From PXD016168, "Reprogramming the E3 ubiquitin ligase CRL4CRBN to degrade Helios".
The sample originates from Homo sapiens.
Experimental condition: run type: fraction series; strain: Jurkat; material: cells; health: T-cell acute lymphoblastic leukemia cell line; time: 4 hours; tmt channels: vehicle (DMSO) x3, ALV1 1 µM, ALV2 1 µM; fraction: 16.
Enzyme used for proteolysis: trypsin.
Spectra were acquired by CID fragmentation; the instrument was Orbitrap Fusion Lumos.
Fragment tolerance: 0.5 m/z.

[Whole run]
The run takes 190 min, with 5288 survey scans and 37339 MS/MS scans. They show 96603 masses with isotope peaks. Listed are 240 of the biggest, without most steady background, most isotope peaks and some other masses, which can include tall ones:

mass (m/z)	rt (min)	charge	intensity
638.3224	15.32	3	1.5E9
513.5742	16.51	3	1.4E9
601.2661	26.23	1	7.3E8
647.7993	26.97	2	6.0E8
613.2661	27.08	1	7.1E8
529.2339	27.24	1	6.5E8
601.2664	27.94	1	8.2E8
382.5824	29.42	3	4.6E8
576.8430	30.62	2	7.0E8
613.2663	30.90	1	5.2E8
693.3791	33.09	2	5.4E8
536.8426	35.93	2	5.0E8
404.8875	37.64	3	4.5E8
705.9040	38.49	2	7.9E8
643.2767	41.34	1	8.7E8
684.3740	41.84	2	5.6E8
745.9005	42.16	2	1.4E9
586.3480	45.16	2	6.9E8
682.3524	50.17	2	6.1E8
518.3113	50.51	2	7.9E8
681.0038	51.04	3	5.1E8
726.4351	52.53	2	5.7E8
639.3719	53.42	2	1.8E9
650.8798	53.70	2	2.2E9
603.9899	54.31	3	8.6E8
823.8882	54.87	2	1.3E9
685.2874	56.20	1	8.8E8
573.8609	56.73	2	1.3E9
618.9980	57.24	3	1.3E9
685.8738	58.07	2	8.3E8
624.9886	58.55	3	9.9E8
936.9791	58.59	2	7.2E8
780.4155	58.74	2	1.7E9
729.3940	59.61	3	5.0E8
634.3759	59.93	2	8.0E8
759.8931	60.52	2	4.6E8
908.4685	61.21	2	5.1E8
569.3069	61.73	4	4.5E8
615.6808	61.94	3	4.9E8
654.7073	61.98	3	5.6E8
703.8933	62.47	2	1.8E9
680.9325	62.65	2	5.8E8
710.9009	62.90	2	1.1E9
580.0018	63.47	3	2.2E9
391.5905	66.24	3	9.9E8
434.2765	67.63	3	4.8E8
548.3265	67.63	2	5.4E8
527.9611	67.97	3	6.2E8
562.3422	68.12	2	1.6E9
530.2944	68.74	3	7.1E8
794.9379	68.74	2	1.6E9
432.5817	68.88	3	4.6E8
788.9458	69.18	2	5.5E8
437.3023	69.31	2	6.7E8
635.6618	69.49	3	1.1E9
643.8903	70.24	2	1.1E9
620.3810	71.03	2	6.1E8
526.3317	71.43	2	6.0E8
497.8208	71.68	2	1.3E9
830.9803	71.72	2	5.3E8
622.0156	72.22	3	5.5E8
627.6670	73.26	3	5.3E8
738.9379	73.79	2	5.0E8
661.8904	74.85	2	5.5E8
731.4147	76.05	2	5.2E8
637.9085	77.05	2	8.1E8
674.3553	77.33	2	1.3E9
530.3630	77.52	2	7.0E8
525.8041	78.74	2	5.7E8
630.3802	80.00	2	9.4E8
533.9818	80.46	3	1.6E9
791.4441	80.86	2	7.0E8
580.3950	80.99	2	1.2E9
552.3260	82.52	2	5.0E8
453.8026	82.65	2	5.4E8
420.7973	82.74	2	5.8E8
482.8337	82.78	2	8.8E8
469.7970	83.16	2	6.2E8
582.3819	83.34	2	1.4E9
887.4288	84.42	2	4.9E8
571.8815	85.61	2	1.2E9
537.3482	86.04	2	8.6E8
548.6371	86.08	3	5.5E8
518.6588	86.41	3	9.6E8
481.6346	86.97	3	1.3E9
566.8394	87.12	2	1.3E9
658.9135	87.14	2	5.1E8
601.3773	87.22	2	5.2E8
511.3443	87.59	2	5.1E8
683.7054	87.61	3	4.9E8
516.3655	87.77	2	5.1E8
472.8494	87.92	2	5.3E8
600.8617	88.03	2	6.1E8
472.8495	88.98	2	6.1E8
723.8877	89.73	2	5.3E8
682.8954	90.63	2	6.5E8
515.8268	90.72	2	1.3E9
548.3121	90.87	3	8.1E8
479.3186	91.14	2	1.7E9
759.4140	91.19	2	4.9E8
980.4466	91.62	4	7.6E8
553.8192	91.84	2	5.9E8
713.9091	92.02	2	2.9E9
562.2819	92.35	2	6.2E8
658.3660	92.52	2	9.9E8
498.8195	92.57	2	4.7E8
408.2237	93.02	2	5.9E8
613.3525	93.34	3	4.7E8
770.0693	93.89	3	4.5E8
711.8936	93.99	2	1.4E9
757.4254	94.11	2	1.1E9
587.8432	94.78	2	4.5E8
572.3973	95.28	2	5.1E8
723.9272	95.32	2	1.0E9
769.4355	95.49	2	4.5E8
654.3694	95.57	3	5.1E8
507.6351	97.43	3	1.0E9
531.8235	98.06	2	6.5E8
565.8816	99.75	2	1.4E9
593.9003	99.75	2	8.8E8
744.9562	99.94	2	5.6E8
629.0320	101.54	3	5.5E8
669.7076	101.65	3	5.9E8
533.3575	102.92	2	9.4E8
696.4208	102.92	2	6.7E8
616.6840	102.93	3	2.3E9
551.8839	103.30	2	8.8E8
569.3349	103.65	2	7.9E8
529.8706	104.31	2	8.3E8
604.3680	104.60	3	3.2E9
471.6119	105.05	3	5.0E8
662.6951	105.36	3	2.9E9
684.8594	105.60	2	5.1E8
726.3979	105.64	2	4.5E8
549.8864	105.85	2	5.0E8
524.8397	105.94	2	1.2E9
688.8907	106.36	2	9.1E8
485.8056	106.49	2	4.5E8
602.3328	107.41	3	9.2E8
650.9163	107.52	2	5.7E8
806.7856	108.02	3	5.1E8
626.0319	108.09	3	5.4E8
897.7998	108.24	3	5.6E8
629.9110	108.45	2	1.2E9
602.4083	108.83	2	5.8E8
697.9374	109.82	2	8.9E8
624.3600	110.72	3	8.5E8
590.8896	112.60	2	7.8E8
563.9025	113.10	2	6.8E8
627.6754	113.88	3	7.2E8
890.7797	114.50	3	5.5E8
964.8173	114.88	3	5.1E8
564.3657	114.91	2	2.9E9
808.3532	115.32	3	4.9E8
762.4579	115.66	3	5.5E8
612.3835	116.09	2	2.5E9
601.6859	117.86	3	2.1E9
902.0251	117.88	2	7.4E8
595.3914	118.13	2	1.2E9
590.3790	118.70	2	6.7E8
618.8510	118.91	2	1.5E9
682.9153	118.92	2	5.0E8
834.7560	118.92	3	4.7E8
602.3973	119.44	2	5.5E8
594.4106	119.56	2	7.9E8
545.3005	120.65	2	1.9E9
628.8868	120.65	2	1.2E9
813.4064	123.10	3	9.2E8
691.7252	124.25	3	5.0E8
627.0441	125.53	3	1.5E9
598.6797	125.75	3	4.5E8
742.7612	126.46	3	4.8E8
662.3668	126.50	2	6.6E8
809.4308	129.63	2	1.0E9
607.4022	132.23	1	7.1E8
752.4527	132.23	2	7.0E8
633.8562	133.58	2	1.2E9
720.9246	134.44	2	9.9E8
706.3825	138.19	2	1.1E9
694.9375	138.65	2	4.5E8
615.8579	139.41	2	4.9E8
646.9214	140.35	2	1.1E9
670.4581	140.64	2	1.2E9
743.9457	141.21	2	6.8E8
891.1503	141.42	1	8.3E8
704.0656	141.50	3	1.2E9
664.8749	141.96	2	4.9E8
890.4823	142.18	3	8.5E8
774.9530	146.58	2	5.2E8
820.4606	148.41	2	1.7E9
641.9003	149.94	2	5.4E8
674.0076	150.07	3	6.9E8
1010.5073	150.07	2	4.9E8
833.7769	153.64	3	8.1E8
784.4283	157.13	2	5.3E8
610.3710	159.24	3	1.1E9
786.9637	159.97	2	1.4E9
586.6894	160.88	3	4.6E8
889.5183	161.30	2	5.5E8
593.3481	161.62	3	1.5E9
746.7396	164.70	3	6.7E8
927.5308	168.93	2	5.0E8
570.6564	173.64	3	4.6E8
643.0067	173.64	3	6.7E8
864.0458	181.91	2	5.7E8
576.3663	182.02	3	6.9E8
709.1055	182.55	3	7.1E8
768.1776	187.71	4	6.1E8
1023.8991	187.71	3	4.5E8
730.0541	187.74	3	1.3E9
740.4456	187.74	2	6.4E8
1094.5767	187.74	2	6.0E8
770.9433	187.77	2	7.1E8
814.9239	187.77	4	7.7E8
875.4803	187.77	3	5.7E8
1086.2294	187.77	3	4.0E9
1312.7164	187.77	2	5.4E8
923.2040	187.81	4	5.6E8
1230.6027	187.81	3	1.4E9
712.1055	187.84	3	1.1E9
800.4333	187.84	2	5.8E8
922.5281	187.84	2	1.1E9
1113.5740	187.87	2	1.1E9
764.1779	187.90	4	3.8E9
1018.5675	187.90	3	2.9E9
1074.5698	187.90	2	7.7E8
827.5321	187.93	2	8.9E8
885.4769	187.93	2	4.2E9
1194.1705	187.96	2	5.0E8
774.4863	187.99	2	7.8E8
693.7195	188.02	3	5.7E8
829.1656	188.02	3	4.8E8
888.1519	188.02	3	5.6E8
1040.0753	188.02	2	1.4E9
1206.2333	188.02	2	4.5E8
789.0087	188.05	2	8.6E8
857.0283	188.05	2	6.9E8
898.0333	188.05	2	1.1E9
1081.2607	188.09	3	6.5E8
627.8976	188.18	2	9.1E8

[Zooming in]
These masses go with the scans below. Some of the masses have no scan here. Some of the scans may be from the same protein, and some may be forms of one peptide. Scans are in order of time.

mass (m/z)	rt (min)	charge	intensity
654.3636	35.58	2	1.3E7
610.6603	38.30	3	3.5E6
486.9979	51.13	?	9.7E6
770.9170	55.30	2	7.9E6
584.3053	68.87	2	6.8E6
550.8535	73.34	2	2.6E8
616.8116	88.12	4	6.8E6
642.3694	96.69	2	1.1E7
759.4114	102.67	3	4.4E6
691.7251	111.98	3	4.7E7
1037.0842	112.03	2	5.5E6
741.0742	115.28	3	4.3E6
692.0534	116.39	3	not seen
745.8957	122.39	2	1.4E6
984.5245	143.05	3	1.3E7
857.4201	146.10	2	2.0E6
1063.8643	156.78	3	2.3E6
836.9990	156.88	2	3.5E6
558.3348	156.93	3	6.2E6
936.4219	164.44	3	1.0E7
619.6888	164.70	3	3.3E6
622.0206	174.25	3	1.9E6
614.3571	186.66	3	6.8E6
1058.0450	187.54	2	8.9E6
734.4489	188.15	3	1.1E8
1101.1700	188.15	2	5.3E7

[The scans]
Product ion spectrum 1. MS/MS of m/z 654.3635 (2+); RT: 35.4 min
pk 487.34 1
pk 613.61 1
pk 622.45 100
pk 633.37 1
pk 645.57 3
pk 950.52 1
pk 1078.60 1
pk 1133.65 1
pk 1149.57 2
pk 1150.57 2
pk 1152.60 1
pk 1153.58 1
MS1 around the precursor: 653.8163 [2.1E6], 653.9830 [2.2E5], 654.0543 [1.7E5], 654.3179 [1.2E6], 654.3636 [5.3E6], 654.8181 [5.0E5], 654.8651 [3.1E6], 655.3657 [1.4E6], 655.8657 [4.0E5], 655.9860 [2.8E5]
Candidate peptides:
- (tmt)-QESTVM(ox)VLR: 90%
Labelled peaks: 645.57 [precursor-H2O++]; 1133.65 [b8+]

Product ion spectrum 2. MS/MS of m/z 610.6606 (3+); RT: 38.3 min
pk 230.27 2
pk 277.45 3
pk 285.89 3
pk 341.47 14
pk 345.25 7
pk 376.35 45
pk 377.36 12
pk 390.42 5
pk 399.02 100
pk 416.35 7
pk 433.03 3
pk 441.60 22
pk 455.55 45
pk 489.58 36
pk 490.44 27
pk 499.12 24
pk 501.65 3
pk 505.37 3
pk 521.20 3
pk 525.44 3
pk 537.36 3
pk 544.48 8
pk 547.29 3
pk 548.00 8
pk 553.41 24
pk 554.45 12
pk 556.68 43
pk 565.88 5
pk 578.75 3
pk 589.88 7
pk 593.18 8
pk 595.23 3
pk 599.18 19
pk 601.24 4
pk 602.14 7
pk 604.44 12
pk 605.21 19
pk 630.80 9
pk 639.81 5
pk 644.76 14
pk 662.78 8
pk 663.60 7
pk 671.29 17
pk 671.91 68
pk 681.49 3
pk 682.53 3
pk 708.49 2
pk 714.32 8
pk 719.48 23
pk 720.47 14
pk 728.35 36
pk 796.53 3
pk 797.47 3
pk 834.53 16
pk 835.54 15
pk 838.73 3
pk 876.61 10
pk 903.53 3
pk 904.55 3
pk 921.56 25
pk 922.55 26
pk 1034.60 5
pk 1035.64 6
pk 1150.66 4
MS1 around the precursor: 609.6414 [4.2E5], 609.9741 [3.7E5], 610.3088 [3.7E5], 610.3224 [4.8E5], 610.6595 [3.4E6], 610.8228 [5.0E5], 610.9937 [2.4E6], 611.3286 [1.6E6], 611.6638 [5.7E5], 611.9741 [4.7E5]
Candidate peptides:
- (tmt)-SVHQDLSDDDIK(tmt): 99%
Labelled peaks: 341.47 [b4++]; 376.35 [y1+]; 377.36 [y1+ iso1]; 399.02 [b5++]; 416.35 [b2+]; 455.55 [b6++]; 489.58 [y2+]; 499.12 [b7++]; 525.44 [a3+]; 553.41 [b3+]; 556.68 [b8++]; 604.44 [y3+]; 671.29 [b10++]; 681.49 [b4+]; 719.48 [y4+]; 796.53 [b5+]; 834.53 [y5+]; 903.53 [y6-H2O+]; 921.56 [y6+]; 1034.60 [y7+]

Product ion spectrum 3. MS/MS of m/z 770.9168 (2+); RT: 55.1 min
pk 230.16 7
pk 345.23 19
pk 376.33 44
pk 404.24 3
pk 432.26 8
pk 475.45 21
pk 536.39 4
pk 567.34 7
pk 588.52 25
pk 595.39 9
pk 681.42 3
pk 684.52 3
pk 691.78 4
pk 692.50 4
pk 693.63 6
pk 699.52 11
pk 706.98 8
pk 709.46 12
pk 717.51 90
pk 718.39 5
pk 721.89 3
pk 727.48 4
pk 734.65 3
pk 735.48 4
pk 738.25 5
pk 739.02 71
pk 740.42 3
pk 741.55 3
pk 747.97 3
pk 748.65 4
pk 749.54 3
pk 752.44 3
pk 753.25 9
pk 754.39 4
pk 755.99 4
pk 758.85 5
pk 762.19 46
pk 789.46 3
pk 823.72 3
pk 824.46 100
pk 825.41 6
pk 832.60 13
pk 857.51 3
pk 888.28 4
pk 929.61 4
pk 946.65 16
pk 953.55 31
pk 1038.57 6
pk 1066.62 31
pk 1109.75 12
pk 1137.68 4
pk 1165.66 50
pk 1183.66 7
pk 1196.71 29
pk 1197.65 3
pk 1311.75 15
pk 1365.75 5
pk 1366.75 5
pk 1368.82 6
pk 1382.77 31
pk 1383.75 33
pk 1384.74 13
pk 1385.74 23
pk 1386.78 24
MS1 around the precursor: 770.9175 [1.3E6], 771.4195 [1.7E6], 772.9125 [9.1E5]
Candidate peptides:
- (tmt)-DSYNDELVK(tmt): 99%
Labelled peaks: 345.23 [b1+]; 376.33 [y1+]; 404.24 [a2+]; 432.26 [b2+]; 475.45 [y2+]; 567.34 [a3+]; 588.52 [y3+]; 595.39 [b3+]; 681.42 [a4+]; 692.50 [b4-NH3+]; 699.52 [y4-H2O+]; 709.46 [b4+]; 717.51 [y4+]; 718.39 [y4+ iso1]; 762.19 [precursor-H2O++]; 824.46 [b5+]; 825.41 [b5+ iso1]; 832.60 [y5+]; 929.61 [y6-NH3+]; 946.65 [y6+]; 953.55 [b6+]; 1038.57 [a7+]; 1066.62 [b7+]; 1109.75 [y7+]; 1137.68 [a8+]; 1165.66 [b8+]; 1196.71 [y8+]; 1197.65 [y8+ iso1]

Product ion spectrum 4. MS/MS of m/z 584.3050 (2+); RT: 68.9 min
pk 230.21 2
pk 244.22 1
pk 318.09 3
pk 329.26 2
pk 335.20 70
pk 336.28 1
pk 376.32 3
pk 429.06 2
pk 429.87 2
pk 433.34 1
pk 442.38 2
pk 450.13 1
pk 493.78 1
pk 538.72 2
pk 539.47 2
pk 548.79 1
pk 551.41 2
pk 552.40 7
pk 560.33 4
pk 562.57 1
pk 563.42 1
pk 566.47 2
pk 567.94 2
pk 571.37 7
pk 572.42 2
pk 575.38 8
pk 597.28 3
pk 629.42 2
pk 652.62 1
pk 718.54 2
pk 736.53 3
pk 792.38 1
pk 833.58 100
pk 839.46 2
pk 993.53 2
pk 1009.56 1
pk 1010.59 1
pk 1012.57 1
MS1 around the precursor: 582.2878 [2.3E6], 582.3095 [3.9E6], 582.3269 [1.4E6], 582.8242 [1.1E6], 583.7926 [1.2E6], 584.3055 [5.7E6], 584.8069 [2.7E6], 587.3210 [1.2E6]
Candidate peptides:
- (tmt)-VLEFN(deam)C(cam)R: 99%
Labelled peaks: 318.09 [y2-NH3+]; 335.20 [y2+]; 571.37 [b3+]; 572.42 [b3+ iso1]; 575.38 [precursor-H2O++]; 597.28 [y4+]; 718.54 [b4+]; 833.58 [b5+]; 993.53 [b6+]

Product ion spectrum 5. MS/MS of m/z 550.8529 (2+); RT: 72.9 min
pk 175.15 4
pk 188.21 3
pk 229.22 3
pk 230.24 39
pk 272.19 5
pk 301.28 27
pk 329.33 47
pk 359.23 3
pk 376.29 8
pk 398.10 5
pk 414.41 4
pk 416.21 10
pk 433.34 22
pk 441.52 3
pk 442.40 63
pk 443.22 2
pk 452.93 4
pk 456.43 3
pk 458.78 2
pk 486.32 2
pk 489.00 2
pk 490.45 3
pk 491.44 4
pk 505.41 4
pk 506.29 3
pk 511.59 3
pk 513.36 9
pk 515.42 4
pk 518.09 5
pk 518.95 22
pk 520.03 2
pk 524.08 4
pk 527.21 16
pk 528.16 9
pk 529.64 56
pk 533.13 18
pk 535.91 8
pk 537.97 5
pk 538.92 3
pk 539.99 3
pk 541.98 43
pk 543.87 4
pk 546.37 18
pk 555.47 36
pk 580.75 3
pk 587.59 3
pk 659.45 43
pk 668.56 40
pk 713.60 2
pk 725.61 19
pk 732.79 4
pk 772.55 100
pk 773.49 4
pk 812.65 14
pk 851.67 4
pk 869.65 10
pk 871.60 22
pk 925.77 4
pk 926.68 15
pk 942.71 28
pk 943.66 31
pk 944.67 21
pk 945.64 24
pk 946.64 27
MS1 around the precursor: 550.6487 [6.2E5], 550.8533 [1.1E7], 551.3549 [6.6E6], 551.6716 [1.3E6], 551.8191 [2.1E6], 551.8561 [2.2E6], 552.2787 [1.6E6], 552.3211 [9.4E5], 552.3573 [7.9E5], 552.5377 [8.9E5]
Candidate peptides:
- (tmt)-VLIIGSGGR: 99%
Labelled peaks: 175.15 [y1+]; 272.19 [y3-NH3+]; 301.28 [a1+]; 329.33 [b1+]; 359.23 [y4-NH3+]; 376.29 [y4+]; 414.41 [a2+]; 416.21 [y5-NH3+]; 433.34 [y5+]; 442.40 [b2+]; 443.22 [b2+ iso1]; 541.98 [precursor-H2O++]; 546.37 [y6+]; 555.47 [b3+]; 659.45 [y7+]; 668.56 [b4+]; 725.61 [b5+]; 772.55 [y8+]; 773.49 [y8+ iso1]; 812.65 [b6+]; 851.67 [b7-H2O+]; 869.65 [b7+]; 926.68 [b8+]

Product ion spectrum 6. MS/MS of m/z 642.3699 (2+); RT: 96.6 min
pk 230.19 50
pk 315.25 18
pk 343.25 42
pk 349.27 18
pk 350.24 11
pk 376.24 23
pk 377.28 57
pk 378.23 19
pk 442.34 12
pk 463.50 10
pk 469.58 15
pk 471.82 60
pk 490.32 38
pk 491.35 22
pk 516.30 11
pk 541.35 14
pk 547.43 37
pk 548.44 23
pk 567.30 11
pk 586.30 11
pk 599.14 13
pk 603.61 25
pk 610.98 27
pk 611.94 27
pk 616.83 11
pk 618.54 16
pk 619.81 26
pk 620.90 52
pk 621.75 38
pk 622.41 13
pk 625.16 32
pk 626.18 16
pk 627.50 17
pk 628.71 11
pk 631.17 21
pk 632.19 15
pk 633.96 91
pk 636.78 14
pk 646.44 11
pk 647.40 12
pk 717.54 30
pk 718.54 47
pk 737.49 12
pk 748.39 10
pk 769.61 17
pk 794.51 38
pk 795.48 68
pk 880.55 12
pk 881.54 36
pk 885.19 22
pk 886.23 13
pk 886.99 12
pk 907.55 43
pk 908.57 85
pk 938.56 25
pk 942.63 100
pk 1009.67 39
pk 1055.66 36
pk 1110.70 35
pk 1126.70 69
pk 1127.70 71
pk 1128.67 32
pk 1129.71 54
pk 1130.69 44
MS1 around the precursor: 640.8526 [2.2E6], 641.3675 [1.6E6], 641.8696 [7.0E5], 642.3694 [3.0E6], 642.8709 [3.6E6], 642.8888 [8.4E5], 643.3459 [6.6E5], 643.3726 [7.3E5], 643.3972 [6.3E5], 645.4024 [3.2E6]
Candidate peptides:
- (tmt)-FLGVAYGATR: 99%
Labelled peaks: 349.27 [a1+]; 377.28 [b1+]; 378.23 [b1+ iso1]; 490.32 [b2+]; 547.43 [b3+]; 567.30 [y5+]; 618.54 [a4+]; 646.44 [b4+]; 717.54 [b5+]; 737.49 [y7+]; 794.51 [y8+]; 880.55 [b6+]; 907.55 [y9+]

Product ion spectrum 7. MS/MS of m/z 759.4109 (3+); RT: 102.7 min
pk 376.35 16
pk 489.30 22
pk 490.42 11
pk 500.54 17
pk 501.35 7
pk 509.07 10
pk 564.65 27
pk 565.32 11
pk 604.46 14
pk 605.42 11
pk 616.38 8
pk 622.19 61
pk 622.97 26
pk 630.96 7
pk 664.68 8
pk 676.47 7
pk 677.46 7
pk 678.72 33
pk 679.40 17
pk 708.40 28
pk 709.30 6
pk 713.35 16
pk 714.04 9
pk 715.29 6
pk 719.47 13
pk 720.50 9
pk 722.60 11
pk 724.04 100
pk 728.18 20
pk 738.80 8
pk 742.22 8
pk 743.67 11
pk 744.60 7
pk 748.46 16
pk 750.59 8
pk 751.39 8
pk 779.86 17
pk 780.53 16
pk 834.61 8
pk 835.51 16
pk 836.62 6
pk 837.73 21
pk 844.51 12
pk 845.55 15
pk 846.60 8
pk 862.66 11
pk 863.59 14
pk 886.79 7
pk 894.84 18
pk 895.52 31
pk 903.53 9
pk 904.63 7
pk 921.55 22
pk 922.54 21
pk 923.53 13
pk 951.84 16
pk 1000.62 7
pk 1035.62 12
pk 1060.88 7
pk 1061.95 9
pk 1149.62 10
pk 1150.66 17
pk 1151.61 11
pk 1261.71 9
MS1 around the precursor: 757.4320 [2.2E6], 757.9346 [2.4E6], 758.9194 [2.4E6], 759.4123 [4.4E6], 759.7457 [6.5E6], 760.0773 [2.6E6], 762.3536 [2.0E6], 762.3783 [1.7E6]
Compared with scan 2, this peptide measures about 446.25 Da heavier. Recurring here: scan 2's y1+, y2+, y3+, y4+ and y6+. Moved by the same mass, divided by the ion's charge: that scan's b2+ to 862.66 (b6+ here), b4++ to 564.65 (b8++ here), b5++ to 622.19 (b9++ here), b6++ to 678.72 (b10++ here), b8++ to 779.86 (b12++ here).
Candidate peptides:
- (tmt)-IYVASVHQDLSDDDIK(tmt): 99%
Labelled peaks: 376.35 [y1+]; 489.30 [y2+]; 500.54 [b7++]; 564.65 [b8++]; 604.46 [y3+]; 622.19 [b9++]; 676.47 [b4+]; 678.72 [b10++]; 719.47 [y4+]; 779.86 [b12++]; 834.61 [y5+ or a6+]; 844.51 [b6-H2O+]; 862.66 [b6+]; 894.84 [b14++]; 903.53 [y6-H2O+]; 921.55 [y6+]; 1149.62 [y8+]

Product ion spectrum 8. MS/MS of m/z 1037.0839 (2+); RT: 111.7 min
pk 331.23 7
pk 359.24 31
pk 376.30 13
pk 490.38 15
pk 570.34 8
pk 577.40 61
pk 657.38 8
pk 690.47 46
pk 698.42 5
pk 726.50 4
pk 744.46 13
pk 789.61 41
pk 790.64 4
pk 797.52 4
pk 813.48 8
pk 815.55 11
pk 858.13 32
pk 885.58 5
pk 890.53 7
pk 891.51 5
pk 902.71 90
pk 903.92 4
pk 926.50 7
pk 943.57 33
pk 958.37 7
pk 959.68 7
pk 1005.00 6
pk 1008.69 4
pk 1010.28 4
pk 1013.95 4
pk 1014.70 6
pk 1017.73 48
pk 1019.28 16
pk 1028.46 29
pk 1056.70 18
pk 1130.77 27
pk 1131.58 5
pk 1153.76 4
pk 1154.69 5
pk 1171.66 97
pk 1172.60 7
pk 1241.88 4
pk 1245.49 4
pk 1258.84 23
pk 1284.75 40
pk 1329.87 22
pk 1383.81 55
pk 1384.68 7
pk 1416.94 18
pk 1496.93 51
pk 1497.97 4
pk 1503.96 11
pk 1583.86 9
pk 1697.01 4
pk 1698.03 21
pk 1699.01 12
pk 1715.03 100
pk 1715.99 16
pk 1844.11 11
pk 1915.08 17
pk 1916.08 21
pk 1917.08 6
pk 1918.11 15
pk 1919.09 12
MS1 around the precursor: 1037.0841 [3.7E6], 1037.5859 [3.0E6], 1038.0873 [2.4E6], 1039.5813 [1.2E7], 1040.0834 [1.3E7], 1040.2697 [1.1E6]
Candidate peptides:
- (tmt)-EPNSSAQIDIVISNK(tmt): 99%
Labelled peaks: 331.23 [a1+]; 359.24 [b1+]; 376.30 [y1+]; 490.38 [y2+]; 570.34 [b3+]; 577.40 [y3+]; 657.38 [b4+]; 690.47 [y4+]; 726.50 [b5-H2O+]; 744.46 [b5+]; 789.61 [y5+]; 790.64 [y5+ iso1]; 797.52 [b6-H2O+]; 815.55 [b6+]; 858.13 [y14++]; 885.58 [y6-NH3+]; 902.71 [y6+]; 926.50 [b7-NH3+]; 943.57 [b7+]; 1017.73 [y7+]; 1028.46 [precursor-H2O++]; 1056.70 [b8+]; 1130.77 [y8+]; 1131.58 [y8+ iso1]; 1153.76 [b9-H2O+]; 1154.69 [b9-NH3+]; 1171.66 [b9+]; 1172.60 [b9+ iso1]; 1241.88 [y9-NH3+]; 1258.84 [y9+]; 1284.75 [b10+]; 1329.87 [y10+]; 1383.81 [b11+]; 1384.68 [b11+ iso1]; 1416.94 [y11+]; 1496.93 [b12+]; 1497.97 [b12+ iso1]; 1503.96 [y12+]; 1583.86 [b13+]; 1697.01 [y14-H2O+]; 1698.03 [b14+ or y14-NH3+]; 1715.03 [y14+]; 1715.99 [y14+ iso1]

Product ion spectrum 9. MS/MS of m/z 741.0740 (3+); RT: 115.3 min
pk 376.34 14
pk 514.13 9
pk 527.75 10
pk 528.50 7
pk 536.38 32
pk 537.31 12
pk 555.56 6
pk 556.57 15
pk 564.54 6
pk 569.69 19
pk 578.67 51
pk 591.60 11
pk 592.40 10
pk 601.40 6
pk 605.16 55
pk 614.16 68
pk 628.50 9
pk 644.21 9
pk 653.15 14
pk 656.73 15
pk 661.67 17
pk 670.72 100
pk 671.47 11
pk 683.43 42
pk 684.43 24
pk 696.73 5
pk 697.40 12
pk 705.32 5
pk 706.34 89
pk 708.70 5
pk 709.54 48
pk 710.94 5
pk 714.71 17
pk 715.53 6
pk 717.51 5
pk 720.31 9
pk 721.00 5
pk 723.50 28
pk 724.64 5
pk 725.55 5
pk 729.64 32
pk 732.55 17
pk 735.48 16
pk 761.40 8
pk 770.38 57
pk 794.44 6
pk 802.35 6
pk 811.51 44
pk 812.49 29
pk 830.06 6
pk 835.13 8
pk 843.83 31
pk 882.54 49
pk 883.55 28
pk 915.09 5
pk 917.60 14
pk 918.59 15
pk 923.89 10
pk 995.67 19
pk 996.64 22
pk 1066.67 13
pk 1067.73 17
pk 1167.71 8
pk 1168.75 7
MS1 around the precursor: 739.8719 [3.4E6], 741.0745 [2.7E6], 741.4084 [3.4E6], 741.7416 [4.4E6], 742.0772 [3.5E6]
Candidate peptides:
- (tmt)-TAISISDHTALAQFC(cam)K(tmt): 99%
Labelled peaks: 376.34 [y1+]; 527.75 [b8++]; 536.38 [y2+]; 537.31 [y2+ iso1]; 578.67 [b9++]; 614.16 [b10++]; 653.15 [y9++]; 661.67 [b11-H2O++]; 670.72 [b11++]; 683.43 [y3+]; 684.43 [y3+ iso1]; 706.34 [b12++]; 715.53 [b5+]; 735.48 [precursor-H2O+++]; 770.38 [b13++]; 794.44 [y4-NH3+]; 811.51 [y4+]; 812.49 [y4+ iso1]; 843.83 [b14++]; 882.54 [y5+]; 883.55 [y5+ iso1]; 917.60 [b7+]; 923.89 [b15++]; 995.67 [y6+]; 1066.67 [y7+]; 1167.71 [y8+]

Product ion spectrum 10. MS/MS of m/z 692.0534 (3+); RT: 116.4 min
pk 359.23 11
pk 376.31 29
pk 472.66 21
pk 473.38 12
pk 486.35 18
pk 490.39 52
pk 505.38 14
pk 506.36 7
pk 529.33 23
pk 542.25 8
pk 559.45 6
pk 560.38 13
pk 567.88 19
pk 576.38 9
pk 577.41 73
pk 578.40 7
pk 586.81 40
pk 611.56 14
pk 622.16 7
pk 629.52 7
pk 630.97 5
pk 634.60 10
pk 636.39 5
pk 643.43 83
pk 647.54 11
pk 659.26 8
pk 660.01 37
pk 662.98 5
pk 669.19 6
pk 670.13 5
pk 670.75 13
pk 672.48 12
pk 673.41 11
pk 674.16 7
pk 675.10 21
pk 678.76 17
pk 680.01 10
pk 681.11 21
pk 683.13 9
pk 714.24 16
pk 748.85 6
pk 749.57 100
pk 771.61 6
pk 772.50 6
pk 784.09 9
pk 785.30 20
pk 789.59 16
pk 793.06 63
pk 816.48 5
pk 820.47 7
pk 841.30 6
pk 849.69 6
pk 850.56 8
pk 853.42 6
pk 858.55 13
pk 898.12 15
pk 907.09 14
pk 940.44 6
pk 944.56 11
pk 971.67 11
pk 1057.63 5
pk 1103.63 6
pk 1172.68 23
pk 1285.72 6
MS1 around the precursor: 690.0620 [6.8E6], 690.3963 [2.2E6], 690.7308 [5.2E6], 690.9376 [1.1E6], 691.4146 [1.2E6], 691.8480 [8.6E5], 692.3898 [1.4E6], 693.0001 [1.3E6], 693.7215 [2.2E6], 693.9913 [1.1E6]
Compared with scan 8, this peptide measures about 0.99 Da heavier. Recurring here: scan 8's b1+, y1+, y2+, y3+, y5+ and y14++.
Candidate peptides:
- (tmt)-EPN(deam)SSAQIDIVISNK(tmt): 85%
Labelled peaks: 359.23 [b1+]; 376.31 [y1+]; 472.66 [b7++]; 490.39 [y2+]; 529.33 [b8++]; 559.45 [y3-H2O+]; 560.38 [y3-NH3+]; 577.41 [y3+]; 578.40 [y3+ iso1]; 586.81 [b9++]; 634.60 [b10-H2O++]; 643.43 [b10++]; 672.48 [y4-H2O+]; 749.57 [b12++]; 771.61 [y5-H2O+]; 784.09 [b13-H2O++]; 789.59 [y5+]; 793.06 [b13++]; 816.48 [b6+]; 849.69 [y14-H2O++]; 858.55 [y14++]; 944.56 [b7+]; 1057.63 [b8+]; 1172.68 [b9+]; 1285.72 [b10+]

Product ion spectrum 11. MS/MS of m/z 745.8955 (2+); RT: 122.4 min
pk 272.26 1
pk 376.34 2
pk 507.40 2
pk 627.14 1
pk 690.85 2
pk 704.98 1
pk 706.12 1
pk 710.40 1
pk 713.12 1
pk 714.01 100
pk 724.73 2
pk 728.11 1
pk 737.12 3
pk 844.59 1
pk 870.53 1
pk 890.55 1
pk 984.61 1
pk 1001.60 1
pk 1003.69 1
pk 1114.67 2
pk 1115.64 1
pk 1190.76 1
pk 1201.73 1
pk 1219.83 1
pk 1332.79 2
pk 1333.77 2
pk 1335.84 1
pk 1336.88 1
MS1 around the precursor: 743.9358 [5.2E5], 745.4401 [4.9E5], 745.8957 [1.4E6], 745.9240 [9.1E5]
Candidate peptides:
- (tmt)-M(ox)IMSFEMK(tmt): 90%
Labelled peaks: 376.34 [y1+]; 507.40 [y2+]; 737.12 [precursor-H2O++]

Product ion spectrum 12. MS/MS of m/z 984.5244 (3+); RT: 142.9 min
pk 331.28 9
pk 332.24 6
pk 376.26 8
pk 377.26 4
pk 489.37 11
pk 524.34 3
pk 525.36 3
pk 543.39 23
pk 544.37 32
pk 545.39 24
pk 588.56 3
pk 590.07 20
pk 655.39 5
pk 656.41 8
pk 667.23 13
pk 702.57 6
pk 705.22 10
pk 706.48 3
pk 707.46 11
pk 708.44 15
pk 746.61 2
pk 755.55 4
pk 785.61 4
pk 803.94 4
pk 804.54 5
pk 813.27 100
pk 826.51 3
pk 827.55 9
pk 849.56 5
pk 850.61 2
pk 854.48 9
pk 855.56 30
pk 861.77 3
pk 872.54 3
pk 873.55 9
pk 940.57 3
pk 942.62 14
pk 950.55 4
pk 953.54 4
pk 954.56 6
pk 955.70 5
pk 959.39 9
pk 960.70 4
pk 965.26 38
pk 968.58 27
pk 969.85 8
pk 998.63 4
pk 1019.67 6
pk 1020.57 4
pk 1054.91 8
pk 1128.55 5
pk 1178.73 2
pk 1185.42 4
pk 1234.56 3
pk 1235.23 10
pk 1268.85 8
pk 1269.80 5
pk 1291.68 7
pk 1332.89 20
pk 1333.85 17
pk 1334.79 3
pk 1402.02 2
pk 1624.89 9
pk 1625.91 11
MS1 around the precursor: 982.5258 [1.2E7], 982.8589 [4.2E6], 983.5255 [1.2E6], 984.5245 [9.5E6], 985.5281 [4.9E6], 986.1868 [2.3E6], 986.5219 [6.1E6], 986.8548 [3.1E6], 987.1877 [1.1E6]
Candidate peptides: unidentified

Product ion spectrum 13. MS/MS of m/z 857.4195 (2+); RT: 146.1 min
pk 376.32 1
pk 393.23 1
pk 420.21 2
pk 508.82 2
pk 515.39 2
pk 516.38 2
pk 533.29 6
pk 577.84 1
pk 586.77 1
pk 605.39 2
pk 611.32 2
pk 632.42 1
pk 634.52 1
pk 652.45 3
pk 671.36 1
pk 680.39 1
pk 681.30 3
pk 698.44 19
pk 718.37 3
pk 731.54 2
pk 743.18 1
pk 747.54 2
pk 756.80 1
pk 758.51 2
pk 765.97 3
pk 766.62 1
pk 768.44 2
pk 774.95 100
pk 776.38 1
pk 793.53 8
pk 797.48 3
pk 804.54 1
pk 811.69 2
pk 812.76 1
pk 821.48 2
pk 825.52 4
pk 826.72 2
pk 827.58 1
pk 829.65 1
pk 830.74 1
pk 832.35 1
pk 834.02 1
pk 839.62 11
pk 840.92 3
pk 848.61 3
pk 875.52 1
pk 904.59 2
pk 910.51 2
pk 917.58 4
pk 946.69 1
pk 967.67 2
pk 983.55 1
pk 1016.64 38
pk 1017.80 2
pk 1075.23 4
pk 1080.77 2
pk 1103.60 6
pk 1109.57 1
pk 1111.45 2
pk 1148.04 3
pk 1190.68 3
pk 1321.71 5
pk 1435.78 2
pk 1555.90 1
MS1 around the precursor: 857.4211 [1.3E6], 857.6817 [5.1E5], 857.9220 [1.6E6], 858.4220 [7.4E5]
Candidate peptides:
- (tmt)-AQSSQDAVSSMNLF: 99%
Labelled peaks: 611.32 [y5+]; 681.30 [y6-NH3+]; 698.44 [y6+]; 797.48 [y7+]; 848.61 [precursor-H2O++]; 917.58 [b7+]; 1016.64 [b8+]; 1017.80 [b8+ iso1]; 1103.60 [b9+]; 1190.68 [b10+]; 1321.71 [b11+]; 1435.78 [b12+]

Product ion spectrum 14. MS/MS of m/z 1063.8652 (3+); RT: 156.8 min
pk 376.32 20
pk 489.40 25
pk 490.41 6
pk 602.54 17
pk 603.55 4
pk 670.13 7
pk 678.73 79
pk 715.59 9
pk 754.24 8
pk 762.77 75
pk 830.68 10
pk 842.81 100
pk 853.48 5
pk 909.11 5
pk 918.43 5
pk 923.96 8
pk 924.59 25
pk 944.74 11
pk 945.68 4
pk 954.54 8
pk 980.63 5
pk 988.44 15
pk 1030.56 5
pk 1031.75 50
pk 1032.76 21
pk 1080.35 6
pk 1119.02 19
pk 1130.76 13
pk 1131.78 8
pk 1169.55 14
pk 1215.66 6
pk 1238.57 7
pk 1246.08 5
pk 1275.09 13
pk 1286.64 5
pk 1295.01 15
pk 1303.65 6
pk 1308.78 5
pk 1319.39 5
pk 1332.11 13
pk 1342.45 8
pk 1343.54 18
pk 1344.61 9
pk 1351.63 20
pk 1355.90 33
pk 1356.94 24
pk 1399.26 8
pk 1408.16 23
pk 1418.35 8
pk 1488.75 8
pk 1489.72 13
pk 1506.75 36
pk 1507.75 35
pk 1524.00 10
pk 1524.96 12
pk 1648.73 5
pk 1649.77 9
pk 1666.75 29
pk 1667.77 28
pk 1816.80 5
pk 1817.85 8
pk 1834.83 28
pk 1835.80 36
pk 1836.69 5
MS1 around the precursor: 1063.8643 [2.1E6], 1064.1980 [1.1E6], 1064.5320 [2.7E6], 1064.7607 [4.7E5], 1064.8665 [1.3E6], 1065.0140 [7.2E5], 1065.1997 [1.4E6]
Candidate peptides:
- LLEGDGGPNTGGM(ox)GAYC(cam)PAPQVSNDLLLK(tmt): 99%
Labelled peaks: 376.32 [y1+]; 489.40 [y2+]; 490.41 [y2+ iso1]; 602.54 [y3+]; 603.55 [y3+ iso1]; 678.73 [y10++]; 715.59 [y4+]; 762.77 [y12++]; 830.68 [y5+]; 842.81 [y13++]; 853.48 [b9+]; 909.11 [b19-H2O++]; 923.96 [y14++]; 944.74 [y6+]; 945.68 [y6+ iso1]; 954.54 [b10+]; 988.44 [y16++]; 1030.56 [b21++]; 1031.75 [y7+]; 1032.76 [y7+ iso1]; 1119.02 [y19++]; 1130.76 [y8+]; 1131.78 [y8+ iso1]; 1169.55 [y20++]; 1215.66 [b13+]; 1275.09 [y22++]; 1295.01 [b26++ or y23-NH3++]; 1332.11 [y24++]; 1343.54 [b15+]; 1344.61 [b15+ iso1]; 1355.90 [y10+]; 1356.94 [y10+ iso1]; 1488.75 [b16-H2O+]; 1489.72 [b16-NH3+]; 1506.75 [b16+]; 1507.75 [b16+ iso1]; 1524.00 [y12+]; 1524.96 [y12+ iso1]; 1648.73 [b17-H2O+]; 1666.75 [b17+]; 1667.77 [b17+ iso1]; 1816.80 [b19-H2O+]; 1817.85 [b19-NH3+]; 1834.83 [b19+]; 1835.80 [b19+ iso1]

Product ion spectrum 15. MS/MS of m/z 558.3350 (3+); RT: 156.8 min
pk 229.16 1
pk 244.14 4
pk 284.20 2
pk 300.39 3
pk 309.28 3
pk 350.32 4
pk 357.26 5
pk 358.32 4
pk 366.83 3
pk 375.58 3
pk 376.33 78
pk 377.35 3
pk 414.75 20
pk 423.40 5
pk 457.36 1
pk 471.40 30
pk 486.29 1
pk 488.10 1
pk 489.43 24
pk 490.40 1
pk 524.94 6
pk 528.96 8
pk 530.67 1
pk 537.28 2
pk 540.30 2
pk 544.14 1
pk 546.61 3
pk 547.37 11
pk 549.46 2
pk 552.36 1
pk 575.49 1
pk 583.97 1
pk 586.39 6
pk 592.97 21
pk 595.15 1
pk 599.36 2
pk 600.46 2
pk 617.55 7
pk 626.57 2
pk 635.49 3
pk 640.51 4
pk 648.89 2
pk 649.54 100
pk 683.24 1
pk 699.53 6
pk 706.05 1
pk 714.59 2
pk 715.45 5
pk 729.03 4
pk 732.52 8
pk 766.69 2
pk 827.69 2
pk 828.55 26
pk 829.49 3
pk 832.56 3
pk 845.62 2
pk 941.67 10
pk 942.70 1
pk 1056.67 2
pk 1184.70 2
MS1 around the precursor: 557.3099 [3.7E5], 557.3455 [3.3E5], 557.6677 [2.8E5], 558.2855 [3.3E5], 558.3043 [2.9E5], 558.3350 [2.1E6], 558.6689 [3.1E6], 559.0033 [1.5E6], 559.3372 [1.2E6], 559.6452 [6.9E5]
Candidate peptides:
- (tmt)-DLQLEIDQLK(tmt): 99%
Labelled peaks: 309.28 [y3++]; 366.83 [y4++]; 376.33 [y1+]; 377.35 [y1+ iso1]; 423.40 [y5++]; 471.40 [b6++ or y2-H2O+]; 489.43 [y2+]; 490.40 [y2+ iso1]; 528.96 [b7++]; 586.39 [b3+]; 592.97 [b8++]; 617.55 [y3+]; 640.51 [b9-H2O++]; 649.54 [b9++]; 699.53 [b4+]; 715.45 [y4-NH3+]; 732.52 [y4+]; 828.55 [b5+]; 829.49 [b5+ iso1]; 845.62 [y5+]; 941.67 [b6+]; 942.70 [b6+ iso1]; 1056.67 [b7+]; 1184.70 [b8+]

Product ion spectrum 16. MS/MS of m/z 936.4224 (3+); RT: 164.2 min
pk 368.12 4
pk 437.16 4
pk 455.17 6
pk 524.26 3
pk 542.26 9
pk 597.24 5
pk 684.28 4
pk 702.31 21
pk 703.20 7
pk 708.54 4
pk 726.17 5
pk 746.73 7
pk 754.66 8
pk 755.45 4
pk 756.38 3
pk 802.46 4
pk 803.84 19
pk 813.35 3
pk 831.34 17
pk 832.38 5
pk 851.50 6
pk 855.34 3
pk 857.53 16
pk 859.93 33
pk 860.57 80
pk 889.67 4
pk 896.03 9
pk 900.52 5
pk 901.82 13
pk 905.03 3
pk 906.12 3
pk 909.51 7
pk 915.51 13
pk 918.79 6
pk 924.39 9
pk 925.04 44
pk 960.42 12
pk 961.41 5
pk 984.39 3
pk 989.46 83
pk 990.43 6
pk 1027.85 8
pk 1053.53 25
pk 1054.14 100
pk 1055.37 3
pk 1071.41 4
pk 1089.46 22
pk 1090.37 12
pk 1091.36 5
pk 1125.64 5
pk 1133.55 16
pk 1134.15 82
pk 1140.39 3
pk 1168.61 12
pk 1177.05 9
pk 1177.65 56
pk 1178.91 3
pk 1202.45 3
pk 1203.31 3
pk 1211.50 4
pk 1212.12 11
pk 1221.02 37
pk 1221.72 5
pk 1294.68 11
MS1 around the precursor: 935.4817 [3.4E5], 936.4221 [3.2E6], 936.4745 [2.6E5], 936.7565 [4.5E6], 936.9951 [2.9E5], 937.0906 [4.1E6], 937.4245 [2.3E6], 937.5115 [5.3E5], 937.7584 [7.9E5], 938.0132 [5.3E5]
Candidate peptides:
- (tmt)-IWGPAPFIDHQNIEEEC(cam)SSM(ox)DS: 99%
Labelled peaks: 368.12 [y3+]; 437.16 [y4-H2O+]; 455.17 [y4+]; 524.26 [y5-H2O+]; 542.26 [y5+]; 684.28 [y6-H2O+]; 702.31 [y6+]; 703.20 [y6+ iso1]; 746.73 [b11++]; 754.66 [b5+]; 803.84 [b12++]; 813.35 [y7-H2O+]; 831.34 [y7+]; 832.38 [y7+ iso1]; 859.93 [b13++]; 915.51 [b14-H2O++]; 924.39 [b14++]; 960.42 [y8+]; 961.41 [y8+ iso1]; 989.46 [b15++]; 1027.85 [y17++]; 1053.53 [b16++]; 1071.41 [y9-H2O+]; 1089.46 [y9+]; 1090.37 [y9+ iso1]; 1133.55 [b17++]; 1177.05 [b18++]; 1202.45 [y10+]; 1221.02 [b19++]

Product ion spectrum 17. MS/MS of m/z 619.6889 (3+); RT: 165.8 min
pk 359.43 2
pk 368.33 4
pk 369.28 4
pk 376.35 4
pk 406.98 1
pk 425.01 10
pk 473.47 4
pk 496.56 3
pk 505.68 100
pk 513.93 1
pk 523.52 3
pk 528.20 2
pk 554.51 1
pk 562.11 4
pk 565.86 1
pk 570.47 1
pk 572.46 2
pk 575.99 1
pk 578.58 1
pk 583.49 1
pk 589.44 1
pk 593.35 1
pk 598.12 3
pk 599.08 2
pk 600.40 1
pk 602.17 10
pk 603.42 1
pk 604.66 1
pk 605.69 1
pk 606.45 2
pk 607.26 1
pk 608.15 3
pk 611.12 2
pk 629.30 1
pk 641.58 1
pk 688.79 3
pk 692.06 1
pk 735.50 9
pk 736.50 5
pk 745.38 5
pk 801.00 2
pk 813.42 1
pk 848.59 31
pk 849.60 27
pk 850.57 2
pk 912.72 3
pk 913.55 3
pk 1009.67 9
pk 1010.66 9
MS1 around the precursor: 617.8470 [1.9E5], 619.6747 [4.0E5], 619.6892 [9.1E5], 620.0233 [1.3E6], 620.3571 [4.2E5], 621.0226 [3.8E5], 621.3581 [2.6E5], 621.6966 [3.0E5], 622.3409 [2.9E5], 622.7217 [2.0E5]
Candidate peptides:
- (tmt)-LQTYLPPSVM(ox)LPPR: 90%
Labelled peaks: 425.01 [b5++]; 505.68 [y9++]; 562.11 [y10++]; 572.46 [b3+]; 735.50 [b4+]; 736.50 [b4+ iso1]; 848.59 [b5+]; 912.72 [y8+]; 1009.67 [y9+]

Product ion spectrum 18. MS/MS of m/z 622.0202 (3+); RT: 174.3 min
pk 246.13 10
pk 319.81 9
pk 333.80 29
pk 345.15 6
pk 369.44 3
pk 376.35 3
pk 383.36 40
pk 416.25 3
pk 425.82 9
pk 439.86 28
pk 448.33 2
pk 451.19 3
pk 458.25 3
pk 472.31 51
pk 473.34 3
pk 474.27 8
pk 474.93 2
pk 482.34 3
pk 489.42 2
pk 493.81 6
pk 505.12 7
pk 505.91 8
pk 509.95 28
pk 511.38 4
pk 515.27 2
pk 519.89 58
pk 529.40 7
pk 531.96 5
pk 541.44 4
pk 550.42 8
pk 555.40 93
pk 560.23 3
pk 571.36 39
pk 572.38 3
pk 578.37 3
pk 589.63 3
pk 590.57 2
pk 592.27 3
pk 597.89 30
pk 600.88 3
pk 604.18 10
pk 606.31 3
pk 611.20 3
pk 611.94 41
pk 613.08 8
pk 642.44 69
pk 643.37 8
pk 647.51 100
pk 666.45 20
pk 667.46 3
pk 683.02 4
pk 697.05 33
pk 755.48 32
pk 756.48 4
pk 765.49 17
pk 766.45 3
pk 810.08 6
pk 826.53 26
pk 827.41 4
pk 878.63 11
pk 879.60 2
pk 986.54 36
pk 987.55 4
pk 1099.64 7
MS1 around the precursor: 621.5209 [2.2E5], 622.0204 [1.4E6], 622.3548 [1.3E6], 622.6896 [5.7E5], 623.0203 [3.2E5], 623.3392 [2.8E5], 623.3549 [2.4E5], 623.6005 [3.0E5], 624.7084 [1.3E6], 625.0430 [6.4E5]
Candidate peptides:
- (tmt)-WIHVIC(cam)AIAVPEAR: 99%
Labelled peaks: 246.13 [y2+]; 333.80 [b3++]; 383.36 [b4++]; 416.25 [b1+]; 439.86 [b5++]; 472.31 [y4+]; 473.34 [y4+ iso1]; 493.81 [y9++]; 511.38 [b2-H2O+]; 519.89 [b6++]; 529.40 [b2+]; 550.42 [y10++]; 555.40 [b7++]; 571.36 [y5+]; 572.38 [y5+ iso1]; 611.94 [b8++]; 642.44 [y6+]; 643.37 [y6+ iso1]; 647.51 [b9++]; 666.45 [b3+]; 667.46 [b3+ iso1]; 697.05 [b10++]; 755.48 [y7+]; 756.48 [y7+ iso1]; 765.49 [b4+]; 766.45 [b4+ iso1]; 810.08 [b12++]; 826.53 [y8+]; 827.41 [y8+ iso1]; 878.63 [b5+]; 879.60 [b5+ iso1]; 986.54 [y9+]; 987.55 [y9+ iso1]; 1099.64 [y10+]

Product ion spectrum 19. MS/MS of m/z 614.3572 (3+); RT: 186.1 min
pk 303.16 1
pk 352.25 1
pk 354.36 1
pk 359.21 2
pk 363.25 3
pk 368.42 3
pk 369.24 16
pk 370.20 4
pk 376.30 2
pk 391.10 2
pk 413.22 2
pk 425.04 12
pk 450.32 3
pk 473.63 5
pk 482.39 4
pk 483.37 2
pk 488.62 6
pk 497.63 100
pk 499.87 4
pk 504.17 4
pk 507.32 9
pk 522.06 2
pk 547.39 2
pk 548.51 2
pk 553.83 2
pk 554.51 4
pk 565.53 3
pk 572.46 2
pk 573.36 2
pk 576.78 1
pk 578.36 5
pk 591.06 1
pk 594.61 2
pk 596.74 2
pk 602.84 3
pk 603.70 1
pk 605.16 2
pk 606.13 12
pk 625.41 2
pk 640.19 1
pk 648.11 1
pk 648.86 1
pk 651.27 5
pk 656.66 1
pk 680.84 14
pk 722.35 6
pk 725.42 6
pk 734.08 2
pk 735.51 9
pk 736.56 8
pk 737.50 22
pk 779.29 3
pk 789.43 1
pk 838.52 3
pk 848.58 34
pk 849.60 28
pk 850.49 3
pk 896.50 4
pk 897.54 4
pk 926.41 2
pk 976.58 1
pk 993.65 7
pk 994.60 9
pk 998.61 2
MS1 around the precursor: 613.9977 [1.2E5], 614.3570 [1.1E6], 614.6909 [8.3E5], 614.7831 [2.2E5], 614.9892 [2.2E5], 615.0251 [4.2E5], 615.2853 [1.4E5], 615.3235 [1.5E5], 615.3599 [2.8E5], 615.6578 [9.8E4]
Compared with scan 17, the neutral mass is about 16.00 Da lighter. Recurring here: that scan's b4+, b5+ and b5++. Shifted by that mass, divided by the ion's charge: that scan's y8+ to 896.50, y9+ to 993.65, y9++ to 497.63.
Candidate peptides:
- (tmt)-LQTYLPPSVMLPPR: 90%
Labelled peaks: 369.24 [y3+]; 370.20 [y3+ iso1]; 425.04 [b5++]; 482.39 [y4+]; 497.63 [y9++]; 565.53 [b8++]; 606.13 [b9-H2O++]; 680.84 [b10++]; 735.51 [b4+]; 848.58 [b5+]; 896.50 [y8+]; 993.65 [y9+]

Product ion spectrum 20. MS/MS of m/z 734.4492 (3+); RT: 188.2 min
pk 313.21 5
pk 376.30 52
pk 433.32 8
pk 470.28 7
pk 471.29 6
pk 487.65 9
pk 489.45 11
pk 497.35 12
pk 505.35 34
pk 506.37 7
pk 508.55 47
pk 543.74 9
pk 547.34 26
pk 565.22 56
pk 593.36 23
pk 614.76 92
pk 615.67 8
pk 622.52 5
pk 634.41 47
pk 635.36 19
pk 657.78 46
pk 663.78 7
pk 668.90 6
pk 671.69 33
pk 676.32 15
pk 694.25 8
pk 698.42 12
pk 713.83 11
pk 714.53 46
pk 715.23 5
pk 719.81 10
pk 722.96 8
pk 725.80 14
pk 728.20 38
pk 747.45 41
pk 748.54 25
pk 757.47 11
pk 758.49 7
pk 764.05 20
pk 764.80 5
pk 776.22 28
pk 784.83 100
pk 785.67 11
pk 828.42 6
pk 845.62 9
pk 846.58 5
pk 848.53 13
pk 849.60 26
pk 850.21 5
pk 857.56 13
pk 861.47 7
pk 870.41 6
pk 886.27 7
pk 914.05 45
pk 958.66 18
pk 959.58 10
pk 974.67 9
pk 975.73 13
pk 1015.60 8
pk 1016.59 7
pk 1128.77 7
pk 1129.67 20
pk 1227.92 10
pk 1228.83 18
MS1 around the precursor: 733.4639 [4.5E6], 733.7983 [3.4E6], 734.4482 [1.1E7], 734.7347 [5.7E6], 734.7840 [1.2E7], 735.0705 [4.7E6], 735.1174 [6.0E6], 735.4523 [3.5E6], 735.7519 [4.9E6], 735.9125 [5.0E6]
Candidate peptides:
- (tmt)-LQNIFLGLVNIIEEK(tmt): 99%
Labelled peaks: 376.30 [y1+]; 505.35 [y2+]; 506.37 [y2+ iso1]; 508.55 [b7++]; 565.22 [b8++]; 614.76 [b9++]; 622.52 [y9++]; 634.41 [y3+]; 635.36 [y3+ iso1]; 671.69 [b10++]; 698.42 [b4+]; 728.20 [b11++]; 747.45 [y4+]; 748.54 [y4+ iso1]; 784.83 [b12++]; 828.42 [b5-NH3+]; 845.62 [b5+]; 846.58 [b5+ iso1]; 958.66 [b6+]; 959.58 [b6+ iso1]; 974.67 [y6+]; 1015.60 [b7+]; 1128.77 [b8+]; 1227.92 [b9+]

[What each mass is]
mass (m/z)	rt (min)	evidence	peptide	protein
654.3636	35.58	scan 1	(tmt)-QESTVM(ox)VLR	PUF60
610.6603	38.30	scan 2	(tmt)-SVHQDLSDDDIK(tmt)	PUF60
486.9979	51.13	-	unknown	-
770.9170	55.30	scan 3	(tmt)-DSYNDELVK(tmt)	CARD11
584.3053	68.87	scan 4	(tmt)-VLEFN(deam)C(cam)R	GART
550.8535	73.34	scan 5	(tmt)-VLIIGSGGR	GART
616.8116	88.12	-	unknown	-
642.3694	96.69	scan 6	(tmt)-FLGVAYGATR	ATP5ME
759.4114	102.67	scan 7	(tmt)-IYVASVHQDLSDDDIK(tmt)	PUF60
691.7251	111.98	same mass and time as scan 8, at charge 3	(tmt)-EPNSSAQIDIVISNK(tmt)	GART
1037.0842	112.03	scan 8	(tmt)-EPNSSAQIDIVISNK(tmt)	GART
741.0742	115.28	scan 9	(tmt)-TAISISDHTALAQFC(cam)K(tmt)	GART
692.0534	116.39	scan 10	(tmt)-EPN(deam)SSAQIDIVISNK(tmt)	GART
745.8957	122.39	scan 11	(tmt)-M(ox)IMSFEMK(tmt)	U2SURP
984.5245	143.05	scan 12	unknown	-
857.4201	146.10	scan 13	(tmt)-AQSSQDAVSSMNLF	PUF60
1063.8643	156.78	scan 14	LLEGDGGPNTGGM(ox)GAYC(cam)PAPQVSNDLLLK(tmt)	GART
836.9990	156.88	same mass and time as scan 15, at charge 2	(tmt)-DLQLEIDQLK(tmt)	CARD11 (or a close relative)
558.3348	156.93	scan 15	(tmt)-DLQLEIDQLK(tmt)	CARD11 (or a close relative)
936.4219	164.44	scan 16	(tmt)-IWGPAPFIDHQNIEEEC(cam)SSM(ox)DS	WDR26
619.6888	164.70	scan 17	(tmt)-LQTYLPPSVM(ox)LPPR	WDR26
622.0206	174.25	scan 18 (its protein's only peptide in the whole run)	(tmt)-WIHVIC(cam)AIAVPEAR	KDM4B (rests on one peptide)
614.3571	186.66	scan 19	(tmt)-LQTYLPPSVMLPPR	WDR26
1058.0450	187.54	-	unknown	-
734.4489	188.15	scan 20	(tmt)-LQNIFLGLVNIIEEK(tmt)	U2SURP
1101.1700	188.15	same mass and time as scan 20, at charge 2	(tmt)-LQNIFLGLVNIIEEK(tmt)	U2SURP

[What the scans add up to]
- Scans 1, 2, 7 and 13: 4 peptides of Poly(U)-binding-splicing factor PUF60 (PUF60, Q9UHX1). These scans cover residues 228-243, 277-290 and 459-467 of its 559 residues.
- Scans 3 and 15: 2 peptides of Caspase recruitment domain-containing protein 11 (CARD11, Q9BXL7). These scans cover residues 188-196 and 224-233 of its 1154 residues. 1 of the peptides could also come from a close relative.
- Scans 4, 5, 8, 9, 10 and 14: 5 peptides of Trifunctional purine biosynthetic protein adenosine-3 (GART, P22102). These scans cover residues 5-13, 48-63, 221-249, 286-292 and 830-844 of its 1010 residues.
- Scans 11 and 20: 2 peptides of U2 snRNP-associated SURP motif-containing protein (U2SURP, O15042). These scans cover residues 342-349 and 671-685 of its 1029 residues.
- Scans 16, 17 and 19: 2 peptides of WD repeat-containing protein 26 (WDR26, Q9H7D7). These scans cover residues 286-299 and 640-661 of its 661 residues.